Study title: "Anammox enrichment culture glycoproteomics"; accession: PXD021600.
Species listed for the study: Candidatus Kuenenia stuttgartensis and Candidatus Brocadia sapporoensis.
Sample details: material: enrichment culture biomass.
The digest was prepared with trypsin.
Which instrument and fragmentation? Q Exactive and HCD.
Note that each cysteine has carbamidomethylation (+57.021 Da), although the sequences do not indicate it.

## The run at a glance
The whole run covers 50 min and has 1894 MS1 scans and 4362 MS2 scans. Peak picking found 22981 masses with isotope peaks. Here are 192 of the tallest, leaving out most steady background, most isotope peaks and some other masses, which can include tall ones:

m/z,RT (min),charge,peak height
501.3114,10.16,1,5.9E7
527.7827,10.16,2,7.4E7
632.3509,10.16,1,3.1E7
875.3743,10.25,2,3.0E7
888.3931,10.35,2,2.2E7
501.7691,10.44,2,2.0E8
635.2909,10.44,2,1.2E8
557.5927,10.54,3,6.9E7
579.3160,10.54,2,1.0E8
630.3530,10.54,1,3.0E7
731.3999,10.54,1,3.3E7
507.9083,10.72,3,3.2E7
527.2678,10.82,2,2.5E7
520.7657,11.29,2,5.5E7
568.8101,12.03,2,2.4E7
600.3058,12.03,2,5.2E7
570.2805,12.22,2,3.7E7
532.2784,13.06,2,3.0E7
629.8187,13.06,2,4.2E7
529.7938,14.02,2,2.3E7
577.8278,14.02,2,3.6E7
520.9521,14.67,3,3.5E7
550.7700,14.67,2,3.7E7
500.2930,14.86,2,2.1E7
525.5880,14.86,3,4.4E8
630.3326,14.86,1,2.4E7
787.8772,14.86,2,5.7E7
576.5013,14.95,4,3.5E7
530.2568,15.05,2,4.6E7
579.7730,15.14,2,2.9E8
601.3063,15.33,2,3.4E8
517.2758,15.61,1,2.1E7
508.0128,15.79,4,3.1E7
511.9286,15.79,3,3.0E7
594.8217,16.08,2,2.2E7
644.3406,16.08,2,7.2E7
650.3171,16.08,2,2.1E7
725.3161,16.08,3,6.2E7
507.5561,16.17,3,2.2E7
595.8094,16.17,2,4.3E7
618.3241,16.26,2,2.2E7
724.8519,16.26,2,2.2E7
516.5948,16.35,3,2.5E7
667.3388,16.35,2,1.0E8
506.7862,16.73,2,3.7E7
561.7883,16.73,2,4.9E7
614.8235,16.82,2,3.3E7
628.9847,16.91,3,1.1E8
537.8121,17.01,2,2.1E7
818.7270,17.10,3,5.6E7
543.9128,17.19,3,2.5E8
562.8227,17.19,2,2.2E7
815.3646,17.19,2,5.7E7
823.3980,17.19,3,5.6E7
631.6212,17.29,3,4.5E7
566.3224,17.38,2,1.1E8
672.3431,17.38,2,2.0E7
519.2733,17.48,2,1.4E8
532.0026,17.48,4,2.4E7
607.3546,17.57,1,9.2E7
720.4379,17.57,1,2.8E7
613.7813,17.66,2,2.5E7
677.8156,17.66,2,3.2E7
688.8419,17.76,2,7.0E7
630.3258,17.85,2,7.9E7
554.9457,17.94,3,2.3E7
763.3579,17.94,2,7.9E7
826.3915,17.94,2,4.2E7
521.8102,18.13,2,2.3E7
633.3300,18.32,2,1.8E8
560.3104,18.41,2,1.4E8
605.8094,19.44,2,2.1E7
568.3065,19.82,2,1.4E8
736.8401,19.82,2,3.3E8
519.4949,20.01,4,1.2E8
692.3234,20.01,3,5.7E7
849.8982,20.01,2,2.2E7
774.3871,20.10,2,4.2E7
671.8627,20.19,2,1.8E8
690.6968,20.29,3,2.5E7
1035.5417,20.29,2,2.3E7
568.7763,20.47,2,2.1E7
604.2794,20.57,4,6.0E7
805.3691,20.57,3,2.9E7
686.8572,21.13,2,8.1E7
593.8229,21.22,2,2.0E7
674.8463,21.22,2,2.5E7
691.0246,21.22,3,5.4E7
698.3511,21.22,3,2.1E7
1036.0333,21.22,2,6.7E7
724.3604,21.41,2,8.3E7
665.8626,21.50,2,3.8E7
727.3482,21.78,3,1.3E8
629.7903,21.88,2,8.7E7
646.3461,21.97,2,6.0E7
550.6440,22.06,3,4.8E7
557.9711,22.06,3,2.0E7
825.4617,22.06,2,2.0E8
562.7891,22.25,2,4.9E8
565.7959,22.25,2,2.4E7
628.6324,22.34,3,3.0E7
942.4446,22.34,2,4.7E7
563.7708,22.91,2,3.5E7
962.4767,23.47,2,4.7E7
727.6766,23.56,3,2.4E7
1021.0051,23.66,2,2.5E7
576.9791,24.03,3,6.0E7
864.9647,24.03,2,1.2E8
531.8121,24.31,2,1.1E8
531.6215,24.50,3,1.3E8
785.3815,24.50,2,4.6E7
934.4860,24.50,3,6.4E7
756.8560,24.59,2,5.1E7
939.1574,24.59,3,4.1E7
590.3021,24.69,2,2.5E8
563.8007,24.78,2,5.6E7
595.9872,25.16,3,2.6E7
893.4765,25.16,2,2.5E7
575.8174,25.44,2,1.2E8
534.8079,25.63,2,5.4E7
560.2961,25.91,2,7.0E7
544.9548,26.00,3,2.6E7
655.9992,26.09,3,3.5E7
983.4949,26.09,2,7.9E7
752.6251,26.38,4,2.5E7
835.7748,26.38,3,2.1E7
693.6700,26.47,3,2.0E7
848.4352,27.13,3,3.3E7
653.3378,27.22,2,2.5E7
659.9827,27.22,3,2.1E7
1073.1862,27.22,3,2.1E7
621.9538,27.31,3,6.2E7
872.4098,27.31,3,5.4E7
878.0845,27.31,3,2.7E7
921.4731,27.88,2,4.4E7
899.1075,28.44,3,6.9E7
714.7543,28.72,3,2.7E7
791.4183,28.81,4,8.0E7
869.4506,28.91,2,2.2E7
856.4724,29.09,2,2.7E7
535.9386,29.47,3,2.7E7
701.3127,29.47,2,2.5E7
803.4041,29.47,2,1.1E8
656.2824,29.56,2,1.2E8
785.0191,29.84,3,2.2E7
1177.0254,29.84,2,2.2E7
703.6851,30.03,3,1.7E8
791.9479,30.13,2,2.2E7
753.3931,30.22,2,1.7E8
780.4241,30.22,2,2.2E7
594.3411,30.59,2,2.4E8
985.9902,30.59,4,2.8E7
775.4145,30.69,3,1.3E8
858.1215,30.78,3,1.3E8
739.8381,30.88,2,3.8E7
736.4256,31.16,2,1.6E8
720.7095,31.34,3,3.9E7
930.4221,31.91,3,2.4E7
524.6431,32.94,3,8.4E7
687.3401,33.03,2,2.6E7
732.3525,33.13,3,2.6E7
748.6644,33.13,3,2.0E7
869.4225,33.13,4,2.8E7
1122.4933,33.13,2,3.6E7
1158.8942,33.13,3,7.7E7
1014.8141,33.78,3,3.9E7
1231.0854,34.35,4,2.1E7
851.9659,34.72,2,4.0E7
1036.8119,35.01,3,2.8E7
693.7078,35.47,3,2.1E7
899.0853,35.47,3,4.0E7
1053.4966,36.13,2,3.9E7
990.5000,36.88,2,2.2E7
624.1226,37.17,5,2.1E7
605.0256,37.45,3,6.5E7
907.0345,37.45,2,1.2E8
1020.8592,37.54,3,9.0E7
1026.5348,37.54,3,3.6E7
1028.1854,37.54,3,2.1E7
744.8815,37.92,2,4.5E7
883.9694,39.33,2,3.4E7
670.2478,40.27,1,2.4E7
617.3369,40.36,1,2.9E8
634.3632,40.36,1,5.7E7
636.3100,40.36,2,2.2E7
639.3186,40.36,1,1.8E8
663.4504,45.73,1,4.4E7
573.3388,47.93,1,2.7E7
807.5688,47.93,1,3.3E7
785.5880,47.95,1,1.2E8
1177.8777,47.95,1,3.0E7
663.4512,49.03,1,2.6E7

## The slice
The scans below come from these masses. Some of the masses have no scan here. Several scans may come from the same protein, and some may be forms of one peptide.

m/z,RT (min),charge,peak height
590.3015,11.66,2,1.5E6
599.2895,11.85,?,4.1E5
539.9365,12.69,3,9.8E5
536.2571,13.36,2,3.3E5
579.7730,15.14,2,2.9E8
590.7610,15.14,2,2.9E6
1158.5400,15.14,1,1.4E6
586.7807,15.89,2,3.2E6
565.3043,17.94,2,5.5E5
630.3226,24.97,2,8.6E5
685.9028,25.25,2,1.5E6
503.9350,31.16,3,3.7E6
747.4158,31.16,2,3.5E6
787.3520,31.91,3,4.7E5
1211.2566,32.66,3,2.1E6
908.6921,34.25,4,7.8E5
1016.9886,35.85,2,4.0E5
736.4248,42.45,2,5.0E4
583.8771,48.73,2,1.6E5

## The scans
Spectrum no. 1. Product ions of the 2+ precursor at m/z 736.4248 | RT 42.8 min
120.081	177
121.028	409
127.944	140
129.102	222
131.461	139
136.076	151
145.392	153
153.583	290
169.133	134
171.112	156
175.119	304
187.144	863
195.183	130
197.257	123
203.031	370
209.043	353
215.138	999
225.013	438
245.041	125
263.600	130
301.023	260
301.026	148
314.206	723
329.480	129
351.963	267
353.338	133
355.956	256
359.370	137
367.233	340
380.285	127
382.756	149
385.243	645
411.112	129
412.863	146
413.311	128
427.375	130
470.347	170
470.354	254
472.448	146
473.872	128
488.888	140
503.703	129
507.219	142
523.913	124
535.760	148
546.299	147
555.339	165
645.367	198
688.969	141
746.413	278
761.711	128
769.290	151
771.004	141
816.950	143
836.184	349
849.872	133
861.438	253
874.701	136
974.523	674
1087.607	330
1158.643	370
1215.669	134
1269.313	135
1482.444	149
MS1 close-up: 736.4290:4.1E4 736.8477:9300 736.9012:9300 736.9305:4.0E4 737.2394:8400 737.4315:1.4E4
Peptide call: TLVAILDTVGSINR (prob. 99%)
From: Hydrazine synthase subunit beta (kuste2859, Q1Q0T4, Kuenenia stuttgartiensis)
Peaks accounted for: y1 175.119; y5 546.299; y6 645.367; y7 746.413; y8 861.438; y9 974.523; y10 1087.607; y11 1158.643; b2 215.138; b3 314.206; b4 385.243; b4-H2O 367.233; a2 187.144; int. VA 171.112

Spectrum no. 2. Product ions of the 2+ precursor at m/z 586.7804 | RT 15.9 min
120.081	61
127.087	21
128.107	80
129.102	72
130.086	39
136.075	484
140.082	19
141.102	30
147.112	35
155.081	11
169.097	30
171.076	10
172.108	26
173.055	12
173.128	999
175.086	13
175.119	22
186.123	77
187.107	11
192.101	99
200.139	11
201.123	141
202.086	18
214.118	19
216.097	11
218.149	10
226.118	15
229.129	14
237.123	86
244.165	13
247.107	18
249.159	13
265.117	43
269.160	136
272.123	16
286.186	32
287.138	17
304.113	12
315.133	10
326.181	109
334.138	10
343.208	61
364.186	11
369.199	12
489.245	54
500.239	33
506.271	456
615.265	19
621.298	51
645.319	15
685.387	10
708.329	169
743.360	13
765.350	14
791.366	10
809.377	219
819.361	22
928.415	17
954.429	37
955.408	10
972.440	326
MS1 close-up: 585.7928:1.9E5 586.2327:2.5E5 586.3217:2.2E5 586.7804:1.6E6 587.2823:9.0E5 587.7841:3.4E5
Peptide call: SIYTSDYGPR[Methyl] (prob. 70%)
From: Hydrazine synthase subunit beta (kuste2859, Q1Q0T4, Kuenenia stuttgartiensis), if the peptide is right
Peaks accounted for: y2 286.186; y3 343.208; y4 506.271; y5 621.298; y6 708.329; y7 809.377; y8 972.440; b2 201.123; b3 364.186; y1-NH3 172.108; y2-NH3 269.160; y3-NH3 326.181; y4-NH3 489.245; y7-H2O 791.366; y8-H2O 954.429; y8-NH3 955.408; a2 173.128; int. GP-CO 127.087; int. GP 155.081; int. YT-CO 237.123; int. YT-H2O 247.107; int. YT 265.117; int. TSD 304.113; immonium Y 136.075

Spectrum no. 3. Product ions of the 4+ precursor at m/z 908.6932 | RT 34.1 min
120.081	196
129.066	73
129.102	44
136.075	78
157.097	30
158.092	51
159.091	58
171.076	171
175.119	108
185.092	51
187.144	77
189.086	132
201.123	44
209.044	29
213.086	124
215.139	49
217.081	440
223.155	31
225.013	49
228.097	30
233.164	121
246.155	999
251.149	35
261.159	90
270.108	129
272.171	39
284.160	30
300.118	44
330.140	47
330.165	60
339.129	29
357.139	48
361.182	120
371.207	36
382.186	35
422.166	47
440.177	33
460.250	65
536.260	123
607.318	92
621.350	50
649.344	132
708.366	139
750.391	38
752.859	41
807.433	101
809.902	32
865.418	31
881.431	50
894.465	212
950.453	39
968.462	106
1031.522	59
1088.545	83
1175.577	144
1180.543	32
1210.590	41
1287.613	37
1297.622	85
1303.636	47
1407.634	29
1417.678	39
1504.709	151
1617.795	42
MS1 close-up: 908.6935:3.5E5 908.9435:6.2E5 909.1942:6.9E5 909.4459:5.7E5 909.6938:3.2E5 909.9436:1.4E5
Peptide call: TDLPGPFHITMSPDGSTLFISNQSGHSVTFVDAR (prob. 99%)
From: Hydrazine synthase subunit beta (kuste2859, Q1Q0T4, Kuenenia stuttgartiensis)
Peaks accounted for: y1 175.119; y2 246.155; y3 361.182; y4 460.250; y5 607.318; y6 708.366; y7 807.433; y8 894.465; y9 1031.522; y10 1088.545; y11 1175.577; y12 1303.636; y13 1417.678; y14 1504.709; y14^2 752.859; y15 1617.795; b2 217.081; b3 330.165; b8 865.418; b11 1210.590; b12 1297.622; y1-NH3 158.092; y10-NH3^2 536.260; a2 189.086; int. SP-CO 157.097; int. SP 185.092; int. IT-CO 187.144; int. IS 201.123; int. PD 213.086; int. IT 215.139; int. HI-CO 223.155; int. LF-CO 233.164; int. HI 251.149; int. LF 261.159; int. PDG 270.108; int. SPD 300.118; int. SNQ 330.140; int. SPDG 357.139; int. PFH 382.186; int. PGPFHI 649.344; immonium F 120.081

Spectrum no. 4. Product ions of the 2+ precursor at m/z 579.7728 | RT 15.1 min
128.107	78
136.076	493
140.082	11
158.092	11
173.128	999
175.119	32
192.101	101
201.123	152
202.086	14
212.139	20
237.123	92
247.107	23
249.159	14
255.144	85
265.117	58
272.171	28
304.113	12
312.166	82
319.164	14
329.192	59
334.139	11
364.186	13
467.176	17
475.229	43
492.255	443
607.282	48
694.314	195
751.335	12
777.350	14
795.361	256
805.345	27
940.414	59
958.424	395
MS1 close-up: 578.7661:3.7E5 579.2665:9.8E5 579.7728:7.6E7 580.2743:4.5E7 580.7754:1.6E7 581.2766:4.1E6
Peptide call: SIYTSDYGPR (prob. 99%)
From: Hydrazine synthase subunit beta (kuste2859, Q1Q0T4, Kuenenia stuttgartiensis)
Peaks accounted for: y1 175.119; y2 272.171; y3 329.192; y4 492.255; y5 607.282; y6 694.314; y7 795.361; y8 958.424; b2 201.123; b3 364.186; y1-NH3 158.092; y2-NH3 255.144; y3-NH3 312.166; y4-NH3 475.229; y7-H2O 777.350; y8-H2O 940.414; a2 173.128; int. YT-CO 237.123; int. YT-H2O 247.107; int. YT 265.117; int. TSD 304.113; int. YTSD 467.176; immonium Y 136.076

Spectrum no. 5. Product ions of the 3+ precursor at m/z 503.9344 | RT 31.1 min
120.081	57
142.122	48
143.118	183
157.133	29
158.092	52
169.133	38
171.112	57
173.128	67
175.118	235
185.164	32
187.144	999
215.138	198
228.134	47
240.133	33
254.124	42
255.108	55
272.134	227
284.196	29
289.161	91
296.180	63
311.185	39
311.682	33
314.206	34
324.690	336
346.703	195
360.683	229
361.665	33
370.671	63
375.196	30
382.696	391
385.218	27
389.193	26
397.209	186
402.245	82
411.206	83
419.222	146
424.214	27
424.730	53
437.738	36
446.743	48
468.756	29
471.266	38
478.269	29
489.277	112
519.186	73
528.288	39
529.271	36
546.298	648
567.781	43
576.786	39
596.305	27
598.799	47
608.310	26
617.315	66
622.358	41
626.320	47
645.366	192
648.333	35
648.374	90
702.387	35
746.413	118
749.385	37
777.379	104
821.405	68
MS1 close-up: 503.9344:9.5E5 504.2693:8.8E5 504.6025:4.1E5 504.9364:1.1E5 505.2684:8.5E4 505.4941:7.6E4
Compared with scan 1, this peptide measures about 37.95 Da heavier. The peaks in common include that scan's b2, b3, y1, y5, y6 and y7.
Peptide call: TLVAILDTVGSINR plus a calcium ion in place of two protons (+37.947 Da), site not determined (prob. 90%)
From: Hydrazine synthase subunit beta (kuste2859, Q1Q0T4, Kuenenia stuttgartiensis)
Peaks accounted for: y1 175.118; y2 289.161; y3 402.245; y4 489.277; y5 546.298; y6 645.366; y7 746.413; y11^2 598.799; y12^2 648.333; b2 215.138; b3 314.206; y1-NH3 158.092; y2-NH3 272.134; y3-NH3 385.218; y4-H2O 471.266; y5-H2O 528.288; y5-NH3 529.271; a2 187.144; int. VA-CO 143.118; int. VA 171.112; int. IN 228.134; int. LVA 284.196

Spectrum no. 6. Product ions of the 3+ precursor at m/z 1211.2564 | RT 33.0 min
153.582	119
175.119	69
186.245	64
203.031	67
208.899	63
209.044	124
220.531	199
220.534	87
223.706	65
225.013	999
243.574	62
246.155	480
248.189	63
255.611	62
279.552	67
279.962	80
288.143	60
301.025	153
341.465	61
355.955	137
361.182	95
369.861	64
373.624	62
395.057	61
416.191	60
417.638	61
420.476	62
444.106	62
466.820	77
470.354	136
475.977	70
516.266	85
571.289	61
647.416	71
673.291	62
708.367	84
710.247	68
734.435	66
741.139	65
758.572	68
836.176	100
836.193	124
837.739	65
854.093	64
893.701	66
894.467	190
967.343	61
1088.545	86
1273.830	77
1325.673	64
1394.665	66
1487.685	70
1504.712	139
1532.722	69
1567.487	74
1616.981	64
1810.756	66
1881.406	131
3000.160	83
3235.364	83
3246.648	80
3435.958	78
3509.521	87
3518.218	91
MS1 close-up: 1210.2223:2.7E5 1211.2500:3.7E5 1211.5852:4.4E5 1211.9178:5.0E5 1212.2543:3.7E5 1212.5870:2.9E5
The same neutral mass as scan 3, in a different charge state. The peaks in common include scan 3's y1, y2, y3, y6, y8, y10 and y14.
Peptide call: TDLPGPFHITMSPDGSTLFISNQSGHSVTFVDAR (prob. 90%)
From: Hydrazine synthase subunit beta (kuste2859, Q1Q0T4, Kuenenia stuttgartiensis)
Peaks accounted for: y1 175.119; y2 246.155; y3 361.182; y6 708.367; y8 894.467; y9^2 516.266; y10 1088.545; y14 1504.712; b13 1394.665; y14-NH3 1487.685

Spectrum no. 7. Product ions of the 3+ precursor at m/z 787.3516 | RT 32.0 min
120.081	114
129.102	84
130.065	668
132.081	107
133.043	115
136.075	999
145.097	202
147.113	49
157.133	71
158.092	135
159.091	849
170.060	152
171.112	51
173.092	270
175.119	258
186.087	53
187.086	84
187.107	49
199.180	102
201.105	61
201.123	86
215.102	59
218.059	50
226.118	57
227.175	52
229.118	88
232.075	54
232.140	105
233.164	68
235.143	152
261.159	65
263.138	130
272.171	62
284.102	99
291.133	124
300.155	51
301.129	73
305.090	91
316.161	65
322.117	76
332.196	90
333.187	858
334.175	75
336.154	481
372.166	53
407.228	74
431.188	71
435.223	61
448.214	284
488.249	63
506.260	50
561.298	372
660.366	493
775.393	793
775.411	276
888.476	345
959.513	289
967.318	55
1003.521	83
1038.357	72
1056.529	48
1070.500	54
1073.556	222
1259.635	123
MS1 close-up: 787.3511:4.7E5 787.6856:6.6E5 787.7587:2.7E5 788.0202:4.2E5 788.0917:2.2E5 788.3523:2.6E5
Peptide call: TAYVACSGCMWNAIDVIDTGR (prob. 99%)
From: Hydrazine synthase subunit beta (kuste2859, Q1Q0T4, Kuenenia stuttgartiensis)
Peaks accounted for: y1 175.119; y2 232.140; y3 333.187; y4 448.214; y5 561.298; y6 660.366; y7 775.393; y8 888.476; y9 959.513; y10 1073.556; y11 1259.635; b2 173.092; b3 336.154; b4 435.223; b5 506.260; y1-NH3 158.092; y3-NH3 316.161; y4-NH3 431.188; y10-NH3 1056.529; b5-H2O 488.249; a2 145.097; a4 407.228; int. VA 171.112; int. NA 186.087; int. DV-CO 187.107; int. ID-CO 201.123; int. DV 215.102; int. GC 218.059; int. ID 229.118; int. AC 232.075; int. YV-CO 235.143; int. YV 263.138; int. AID 300.155; int. WN 301.129; int. CSG 305.090; int. AYV 334.175; int. WNA 372.166; immonium C(cam) 133.043; immonium Y 136.075; immonium W 159.091

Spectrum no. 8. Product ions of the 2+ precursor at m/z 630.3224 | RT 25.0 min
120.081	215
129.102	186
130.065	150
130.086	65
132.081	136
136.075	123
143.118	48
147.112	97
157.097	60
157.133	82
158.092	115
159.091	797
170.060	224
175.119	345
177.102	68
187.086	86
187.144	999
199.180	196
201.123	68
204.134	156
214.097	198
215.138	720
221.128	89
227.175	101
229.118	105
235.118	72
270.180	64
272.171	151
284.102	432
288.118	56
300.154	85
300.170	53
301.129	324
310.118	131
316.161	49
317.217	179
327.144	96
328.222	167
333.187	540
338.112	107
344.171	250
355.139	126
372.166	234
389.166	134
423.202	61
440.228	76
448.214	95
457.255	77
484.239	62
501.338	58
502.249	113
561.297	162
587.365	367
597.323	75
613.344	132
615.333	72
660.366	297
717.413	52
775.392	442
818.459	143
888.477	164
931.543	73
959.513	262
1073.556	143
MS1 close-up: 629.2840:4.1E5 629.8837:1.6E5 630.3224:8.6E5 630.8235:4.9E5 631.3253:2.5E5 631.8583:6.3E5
Against scan 7, this peptide measures about 1100.40 Da lighter. Recurring here: scan 7's y3, y4, y5, y6, y7, y8, y9 and y10.
Peptide call: WNAIDVIDTGR (prob. 99%)
From: Hydrazine synthase subunit beta (kuste2859, Q1Q0T4, Kuenenia stuttgartiensis)
Peaks accounted for: y1 175.119; y3 333.187; y4 448.214; y5 561.297; y6 660.366; y7 775.392; y8 888.477; y9 959.513; y10 1073.556; b2 301.129; b3 372.166; y1-NH3 158.092; y3-NH3 316.161; b2-NH3 284.102; b3-NH3 355.139; a3 344.171; int. ID-CO 201.123; int. ID 229.118; int. AID 300.154; immonium W 159.091

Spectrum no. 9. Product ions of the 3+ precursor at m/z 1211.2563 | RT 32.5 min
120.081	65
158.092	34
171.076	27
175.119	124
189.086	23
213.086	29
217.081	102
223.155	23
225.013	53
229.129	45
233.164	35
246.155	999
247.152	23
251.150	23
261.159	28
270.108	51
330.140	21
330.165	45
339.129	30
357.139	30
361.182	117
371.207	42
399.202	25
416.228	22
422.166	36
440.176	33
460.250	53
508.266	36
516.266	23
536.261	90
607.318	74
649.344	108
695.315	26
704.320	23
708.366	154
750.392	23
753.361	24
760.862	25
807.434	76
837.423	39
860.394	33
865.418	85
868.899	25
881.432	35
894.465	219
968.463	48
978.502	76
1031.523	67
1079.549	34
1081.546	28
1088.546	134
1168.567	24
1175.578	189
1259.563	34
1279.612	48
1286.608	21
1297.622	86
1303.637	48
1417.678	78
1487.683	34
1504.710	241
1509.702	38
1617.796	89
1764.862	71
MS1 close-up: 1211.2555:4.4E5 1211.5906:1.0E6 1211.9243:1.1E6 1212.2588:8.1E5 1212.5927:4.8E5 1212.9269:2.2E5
The same precursor as scan 6 and at about the same time. Shared peaks include scan 6's y1, y2, y3, y6, y8, y9^2, y10 and y14.
Peptide call: TDLPGPFHITMSPDGSTLFISNQSGHSVTFVDAR (prob. 99%)
From: Hydrazine synthase subunit beta (kuste2859, Q1Q0T4, Kuenenia stuttgartiensis)
Peaks accounted for: y1 175.119; y2 246.155; y3 361.182; y4 460.250; y5 607.318; y6 708.366; y7 807.434; y8 894.465; y9 1031.523; y9^2 516.266; y10 1088.546; y11 1175.578; y12 1303.637; y13 1417.678; y14 1504.710; y15 1617.796; y16 1764.862; b2 217.081; b3 330.165; b8 865.418; b9 978.502; b10 1079.549; b12 1297.622; b14 1509.702; y1-NH3 158.092; y2-NH3 229.129; y10-NH3^2 536.261; y12-NH3 1286.608; y14-NH3 1487.683; b12-H2O 1279.612; b17-H2O^2 868.899; a2 189.086; a8 837.423; int. PD 213.086; int. HI-CO 223.155; int. LF-CO 233.164; int. HI 251.150; int. LF 261.159; int. PDG 270.108; int. SNQ 330.140; int. SPDG 357.139; int. PGPF 399.202; int. PGPFHI 649.344; immonium F 120.081

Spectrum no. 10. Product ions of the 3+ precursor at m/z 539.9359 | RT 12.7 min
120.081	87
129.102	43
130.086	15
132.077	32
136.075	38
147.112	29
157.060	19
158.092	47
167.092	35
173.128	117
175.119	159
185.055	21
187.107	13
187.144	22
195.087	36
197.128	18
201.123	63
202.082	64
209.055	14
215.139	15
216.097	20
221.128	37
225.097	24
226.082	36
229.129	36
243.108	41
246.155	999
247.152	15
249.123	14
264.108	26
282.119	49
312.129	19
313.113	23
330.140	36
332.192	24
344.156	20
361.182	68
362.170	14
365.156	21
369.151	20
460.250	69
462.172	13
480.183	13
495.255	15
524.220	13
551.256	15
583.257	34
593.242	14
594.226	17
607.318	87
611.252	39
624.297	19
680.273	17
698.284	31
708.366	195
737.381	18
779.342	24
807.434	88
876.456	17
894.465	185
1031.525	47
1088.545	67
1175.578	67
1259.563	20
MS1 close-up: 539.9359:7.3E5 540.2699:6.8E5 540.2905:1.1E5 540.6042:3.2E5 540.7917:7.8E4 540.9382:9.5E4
Relative to scan 3, the neutral mass is about 2013.96 Da lighter. Recurring here: that scan's y4, y5, y6, y7, y8, y9, y10 and y11.
Peptide call: ISNQSGHSVTFVDAR (prob. 99%)
From: Hydrazine synthase subunit beta (kuste2859, Q1Q0T4, Kuenenia stuttgartiensis)
Peaks accounted for: y1 175.119; y2 246.155; y3 361.182; y4 460.250; y5 607.318; y6 708.366; y7 807.434; y8 894.465; y9 1031.525; y10 1088.545; y11 1175.578; b2 201.123; y1-NH3 158.092; y2-NH3 229.129; y3-NH3 344.156; y8-H2O 876.456; a2 173.128; int. GH-CO 167.092; int. SV 187.107; int. GH 195.087; int. SN 202.082; int. QS 216.097; int. TF-CO 221.128; int. HS 225.097; int. NQ 243.108; int. TF 249.123; int. SGH-H2O 264.108; int. SGH 282.119; int. SNQ-H2O 312.129; int. SNQ 330.140; int. FVD 362.170; int. SGHS 369.151; immonium F 120.081

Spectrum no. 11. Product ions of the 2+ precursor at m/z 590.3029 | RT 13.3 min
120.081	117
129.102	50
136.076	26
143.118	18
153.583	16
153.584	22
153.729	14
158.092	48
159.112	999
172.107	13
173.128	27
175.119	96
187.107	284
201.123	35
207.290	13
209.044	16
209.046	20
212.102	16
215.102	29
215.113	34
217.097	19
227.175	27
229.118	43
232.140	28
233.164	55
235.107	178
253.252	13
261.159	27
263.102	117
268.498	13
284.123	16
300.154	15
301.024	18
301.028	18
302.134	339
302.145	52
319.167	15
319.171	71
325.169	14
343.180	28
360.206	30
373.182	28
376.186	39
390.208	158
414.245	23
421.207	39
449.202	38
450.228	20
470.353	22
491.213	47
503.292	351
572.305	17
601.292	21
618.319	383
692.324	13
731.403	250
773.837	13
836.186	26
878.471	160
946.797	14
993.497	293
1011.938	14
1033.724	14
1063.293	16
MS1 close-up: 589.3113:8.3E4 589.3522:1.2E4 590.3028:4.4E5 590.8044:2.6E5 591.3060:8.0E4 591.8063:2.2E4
Peptide call: SVDFIDIASGR (prob. 99%)
From: Hydrazine synthase subunit beta (kuste2859, Q1Q0T4, Kuenenia stuttgartiensis)
Peaks accounted for: y1 175.119; y2 232.140; y3 319.171; y4 390.208; y5 503.292; y6 618.319; y7 731.403; y8 878.471; y9 993.497; b2 187.107; b3 302.134; b4 449.202; y1-NH3 158.092; y2-NH3 215.113; y3-NH3 302.145; y4-NH3 373.182; y6-NH3 601.292; b3-H2O 284.123; a2 159.112; a4 421.207; int. ID-CO 201.123; int. VD 215.102; int. ID 229.118; int. FI-CO 233.164; int. DF-CO 235.107; int. FI 261.159; int. DF 263.102; int. DIA 300.154; int. DFI 376.186; int. DFID 491.213; immonium F 120.081

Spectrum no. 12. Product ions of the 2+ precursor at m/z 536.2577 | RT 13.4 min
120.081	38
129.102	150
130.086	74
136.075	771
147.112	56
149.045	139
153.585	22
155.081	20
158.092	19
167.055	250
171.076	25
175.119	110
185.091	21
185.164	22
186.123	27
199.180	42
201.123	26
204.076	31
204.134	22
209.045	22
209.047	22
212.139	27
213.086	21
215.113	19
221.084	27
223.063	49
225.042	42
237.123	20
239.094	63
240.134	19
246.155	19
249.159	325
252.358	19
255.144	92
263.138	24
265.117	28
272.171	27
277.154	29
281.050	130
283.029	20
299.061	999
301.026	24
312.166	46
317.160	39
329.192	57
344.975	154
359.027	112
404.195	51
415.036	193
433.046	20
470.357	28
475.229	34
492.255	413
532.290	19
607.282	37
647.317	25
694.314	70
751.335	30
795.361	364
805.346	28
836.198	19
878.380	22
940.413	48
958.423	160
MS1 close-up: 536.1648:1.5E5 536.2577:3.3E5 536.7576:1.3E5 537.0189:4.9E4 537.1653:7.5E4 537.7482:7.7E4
Against scan 4, the neutral mass is about 87.03 Da lighter. Recurring here: that scan's y1, y2, y3, y4, y5, y6, y7 and y8. Moved by the same mass: that scan's b3 to 277.154 (b2 here).
Peptide call: IYTSDYGPR (prob. 99%)
From: Hydrazine synthase subunit beta (kuste2859, Q1Q0T4, Kuenenia stuttgartiensis)
Peaks accounted for: y1 175.119; y2 272.171; y3 329.192; y4 492.255; y5 607.282; y6 694.314; y7 795.361; y8 958.423; b2 277.154; y1-NH3 158.092; y2-NH3 255.144; y3-NH3 312.166; y4-NH3 475.229; y8-H2O 940.413; a2 249.159; int. GP 155.081; int. YT-CO 237.123; int. YT 265.117; immonium Y 136.075

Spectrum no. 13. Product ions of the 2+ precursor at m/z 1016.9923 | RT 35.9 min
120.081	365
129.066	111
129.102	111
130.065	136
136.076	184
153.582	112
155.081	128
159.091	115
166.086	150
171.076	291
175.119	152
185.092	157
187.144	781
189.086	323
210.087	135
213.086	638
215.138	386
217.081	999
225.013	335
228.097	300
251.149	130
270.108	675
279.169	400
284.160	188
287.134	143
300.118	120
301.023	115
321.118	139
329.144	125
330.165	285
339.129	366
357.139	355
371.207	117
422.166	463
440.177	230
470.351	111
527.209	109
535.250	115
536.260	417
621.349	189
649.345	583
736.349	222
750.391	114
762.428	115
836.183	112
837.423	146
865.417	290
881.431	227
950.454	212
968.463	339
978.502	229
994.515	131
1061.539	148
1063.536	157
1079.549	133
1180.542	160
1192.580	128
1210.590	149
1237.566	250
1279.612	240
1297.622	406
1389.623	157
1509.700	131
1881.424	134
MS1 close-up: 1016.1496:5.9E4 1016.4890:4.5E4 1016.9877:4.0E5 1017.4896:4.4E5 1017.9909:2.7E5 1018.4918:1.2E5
Compared with scan 3, this peptide measures about 1598.77 Da lighter. The peaks in common include scan 3's b2, b3, b8, b11 and b12.
Peptide call: TDLPGPFHITMSPDGSTLF (prob. 90%)
From: Hydrazine synthase subunit beta (kuste2859, Q1Q0T4, Kuenenia stuttgartiensis)
Peaks accounted for: y1 166.086; y2 279.169; y7 736.349; b2 217.081; b3 330.165; b8 865.417; b9 978.502; b10 1079.549; b11 1210.590; b12 1297.622; b14 1509.700; b10-H2O 1061.539; b11-H2O 1192.580; b12-H2O 1279.612; a2 189.086; a8 837.423; int. PDG 270.108; int. SPD 300.118; int. SPDG 357.139; int. PGPFH 536.260; int. PGPFHI 649.345; immonium F 120.081

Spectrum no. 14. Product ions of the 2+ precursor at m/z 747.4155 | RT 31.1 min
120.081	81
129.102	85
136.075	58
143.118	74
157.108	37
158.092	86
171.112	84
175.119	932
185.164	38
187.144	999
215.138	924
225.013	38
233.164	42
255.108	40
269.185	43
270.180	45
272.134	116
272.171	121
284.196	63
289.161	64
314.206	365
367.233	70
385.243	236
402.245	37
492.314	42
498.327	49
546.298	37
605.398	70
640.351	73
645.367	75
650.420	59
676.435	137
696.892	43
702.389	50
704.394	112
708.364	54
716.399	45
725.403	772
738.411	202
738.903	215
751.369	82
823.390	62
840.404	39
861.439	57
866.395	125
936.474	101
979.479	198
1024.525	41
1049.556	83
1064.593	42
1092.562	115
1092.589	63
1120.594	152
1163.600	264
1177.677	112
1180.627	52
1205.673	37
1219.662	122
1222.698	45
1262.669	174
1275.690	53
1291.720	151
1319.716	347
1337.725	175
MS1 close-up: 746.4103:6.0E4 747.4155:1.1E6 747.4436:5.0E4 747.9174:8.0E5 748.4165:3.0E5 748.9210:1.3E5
Compared with scan 1, this peptide measures about 21.98 Da heavier. Recurring here: that scan's b2, b3, b4, y1, y5 and y6. Moved by the same mass: that scan's y11 to 1180.627.
Peptide call: TLVAILDTVGSINR + a sodium ion in place of a proton (+21.982 Da) (site open) (prob. 90%)
From: Hydrazine synthase subunit beta (kuste2859, Q1Q0T4, Kuenenia stuttgartiensis)
Peaks accounted for: y1 175.119; y2 289.161; y3 402.245; y5 546.298; y6 645.367; y11 1180.627; y12^2 640.351; y13^2 696.892; b2 215.138; b3 314.206; b4 385.243; b5 498.327; b11 1092.589; b12 1205.673; b13 1319.716; y1-H2O 157.108; y1-NH3 158.092; y2-NH3 272.134; y8-NH3 866.395; y9-NH3 979.479; y10-NH3 1092.562; y11-NH3 1163.600; y12-NH3 1262.669; b4-H2O 367.233; a2 187.144; a11 1064.593; a12 1177.677; a13 1291.720; p-H2O^2 738.411; p-NH3^2 738.903; int. VA-CO 143.118; int. VA 171.112; int. LVA 284.196

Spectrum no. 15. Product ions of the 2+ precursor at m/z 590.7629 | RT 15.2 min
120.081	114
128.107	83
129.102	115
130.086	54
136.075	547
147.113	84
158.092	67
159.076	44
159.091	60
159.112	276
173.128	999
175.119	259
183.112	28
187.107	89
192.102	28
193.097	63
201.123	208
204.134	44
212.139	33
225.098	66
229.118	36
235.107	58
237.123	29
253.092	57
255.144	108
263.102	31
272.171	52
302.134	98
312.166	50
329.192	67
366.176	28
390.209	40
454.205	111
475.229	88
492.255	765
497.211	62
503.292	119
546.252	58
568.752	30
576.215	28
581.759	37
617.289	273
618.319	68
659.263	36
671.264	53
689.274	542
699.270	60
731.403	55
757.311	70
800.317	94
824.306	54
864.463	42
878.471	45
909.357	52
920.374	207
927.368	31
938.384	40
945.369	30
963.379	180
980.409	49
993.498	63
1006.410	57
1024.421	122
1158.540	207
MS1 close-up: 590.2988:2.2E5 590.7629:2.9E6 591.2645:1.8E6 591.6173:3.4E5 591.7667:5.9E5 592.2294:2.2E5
Compared with scan 4, the neutral mass is about 21.98 Da heavier. The peaks in common include that scan's b2, y1, y2, y3 and y4. Moved by the same mass: scan 4's y8 to 980.409.
Peptide call: SIYTSDYGPR with a sodium ion in place of a proton (+21.982 Da); the site is not settled (prob. 90%)
From: Hydrazine synthase subunit beta (kuste2859, Q1Q0T4, Kuenenia stuttgartiensis)
Peaks accounted for: y1 175.119; y2 272.171; y3 329.192; y4 492.255; y8 980.409; b2 201.123; b6 689.274; b8 909.357; b9 1006.410; y1-NH3 158.092; y2-NH3 255.144; y3-NH3 312.166; y4-NH3 475.229; y6-NH3 699.270; y7-NH3 800.317; y8-NH3 963.379; b2-H2O 183.112; b6-H2O 671.264; a2 173.128; p-H2O^2 581.759; immonium Y 136.075

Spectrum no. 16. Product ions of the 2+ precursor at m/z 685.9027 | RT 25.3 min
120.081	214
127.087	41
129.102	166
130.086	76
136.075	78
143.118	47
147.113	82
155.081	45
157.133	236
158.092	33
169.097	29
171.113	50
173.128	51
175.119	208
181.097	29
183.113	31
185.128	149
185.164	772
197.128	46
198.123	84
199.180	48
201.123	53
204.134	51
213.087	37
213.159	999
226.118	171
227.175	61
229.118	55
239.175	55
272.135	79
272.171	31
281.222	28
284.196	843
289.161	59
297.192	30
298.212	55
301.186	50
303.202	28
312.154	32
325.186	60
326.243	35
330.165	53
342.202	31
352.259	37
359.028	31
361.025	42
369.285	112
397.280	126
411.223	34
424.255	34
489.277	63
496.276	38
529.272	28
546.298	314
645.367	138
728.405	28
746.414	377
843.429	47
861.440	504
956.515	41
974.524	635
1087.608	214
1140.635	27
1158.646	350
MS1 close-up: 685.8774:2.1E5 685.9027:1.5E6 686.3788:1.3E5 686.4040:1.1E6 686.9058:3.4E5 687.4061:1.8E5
Relative to scan 1, this peptide measures about 101.04 Da lighter. The peaks in common include that scan's y1, y5, y6, y7, y8, y9, y10 and y11. Moved by the same mass: scan 1's b3 to 213.159 (b2 here), b4 to 284.196 (b3 here).
Peptide call: LVAILDTVGSINR (prob. 99%)
From: Hydrazine synthase subunit beta (kuste2859, Q1Q0T4, Kuenenia stuttgartiensis)
Peaks accounted for: y1 175.119; y2 289.161; y4 489.277; y5 546.298; y6 645.367; y7 746.414; y8 861.440; y9 974.524; y10 1087.608; y11 1158.646; b2 213.159; b3 284.196; b4 397.280; y1-NH3 158.092; y2-NH3 272.135; y5-NH3 529.272; y7-H2O 728.405; y8-H2O 843.429; y9-H2O 956.515; y11-H2O 1140.635; a2 185.164; a4 369.285; int. VA-CO 143.118; int. AI-CO 157.133; int. VA 171.113; int. TV-CO 173.128; int. TV-H2O 183.113; int. AI 185.128; int. IL-CO 199.180; int. TV 201.123; int. IL 227.175; int. LD 229.118; int. AIL 298.212; int. LDT-H2O 312.154; int. LDT 330.165; int. ILD 342.202

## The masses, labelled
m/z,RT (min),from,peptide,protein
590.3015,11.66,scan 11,SVDFIDIASGR,kuste2859
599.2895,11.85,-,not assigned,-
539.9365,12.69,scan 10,ISNQSGHSVTFVDAR,kuste2859
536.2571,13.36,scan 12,IYTSDYGPR,kuste2859
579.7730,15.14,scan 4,SIYTSDYGPR,kuste2859
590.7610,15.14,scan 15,"SIYTSDYGPR plus a sodium ion in place of a proton (+21.982 Da), site not determined",kuste2859
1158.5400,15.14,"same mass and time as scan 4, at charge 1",SIYTSDYGPR,kuste2859
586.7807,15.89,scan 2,SIYTSDYGPR[Methyl] (uncertain),"kuste2859, if the peptide is right"
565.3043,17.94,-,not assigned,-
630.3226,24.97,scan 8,WNAIDVIDTGR,kuste2859
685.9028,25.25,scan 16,LVAILDTVGSINR,kuste2859
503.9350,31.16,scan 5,"TLVAILDTVGSINR and a calcium ion in place of two protons (+37.947 Da), position not fixed by the fragments",kuste2859
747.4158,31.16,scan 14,"TLVAILDTVGSINR and a sodium ion in place of a proton (+21.982 Da), position not fixed by the fragments",kuste2859
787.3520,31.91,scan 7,TAYVACSGCMWNAIDVIDTGR,kuste2859
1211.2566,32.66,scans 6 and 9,TDLPGPFHITMSPDGSTLFISNQSGHSVTFVDAR,kuste2859
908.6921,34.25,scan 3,TDLPGPFHITMSPDGSTLFISNQSGHSVTFVDAR,kuste2859
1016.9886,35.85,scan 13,TDLPGPFHITMSPDGSTLF,kuste2859
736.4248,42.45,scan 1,TLVAILDTVGSINR,kuste2859
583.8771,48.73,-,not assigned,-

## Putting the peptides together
- Scans 1, 3, 4, 5, 6, 7, 8, 9, 10, 11, 12, 13, 14, 15 and 16: 10 peptides of Hydrazine synthase subunit beta (kuste2859, Q1Q0T4, Kuenenia stuttgartiensis). These scans cover residues 44-77, 144-164, 170-179 and 189-213 of its 386 residues. Scan 2 may belong here too.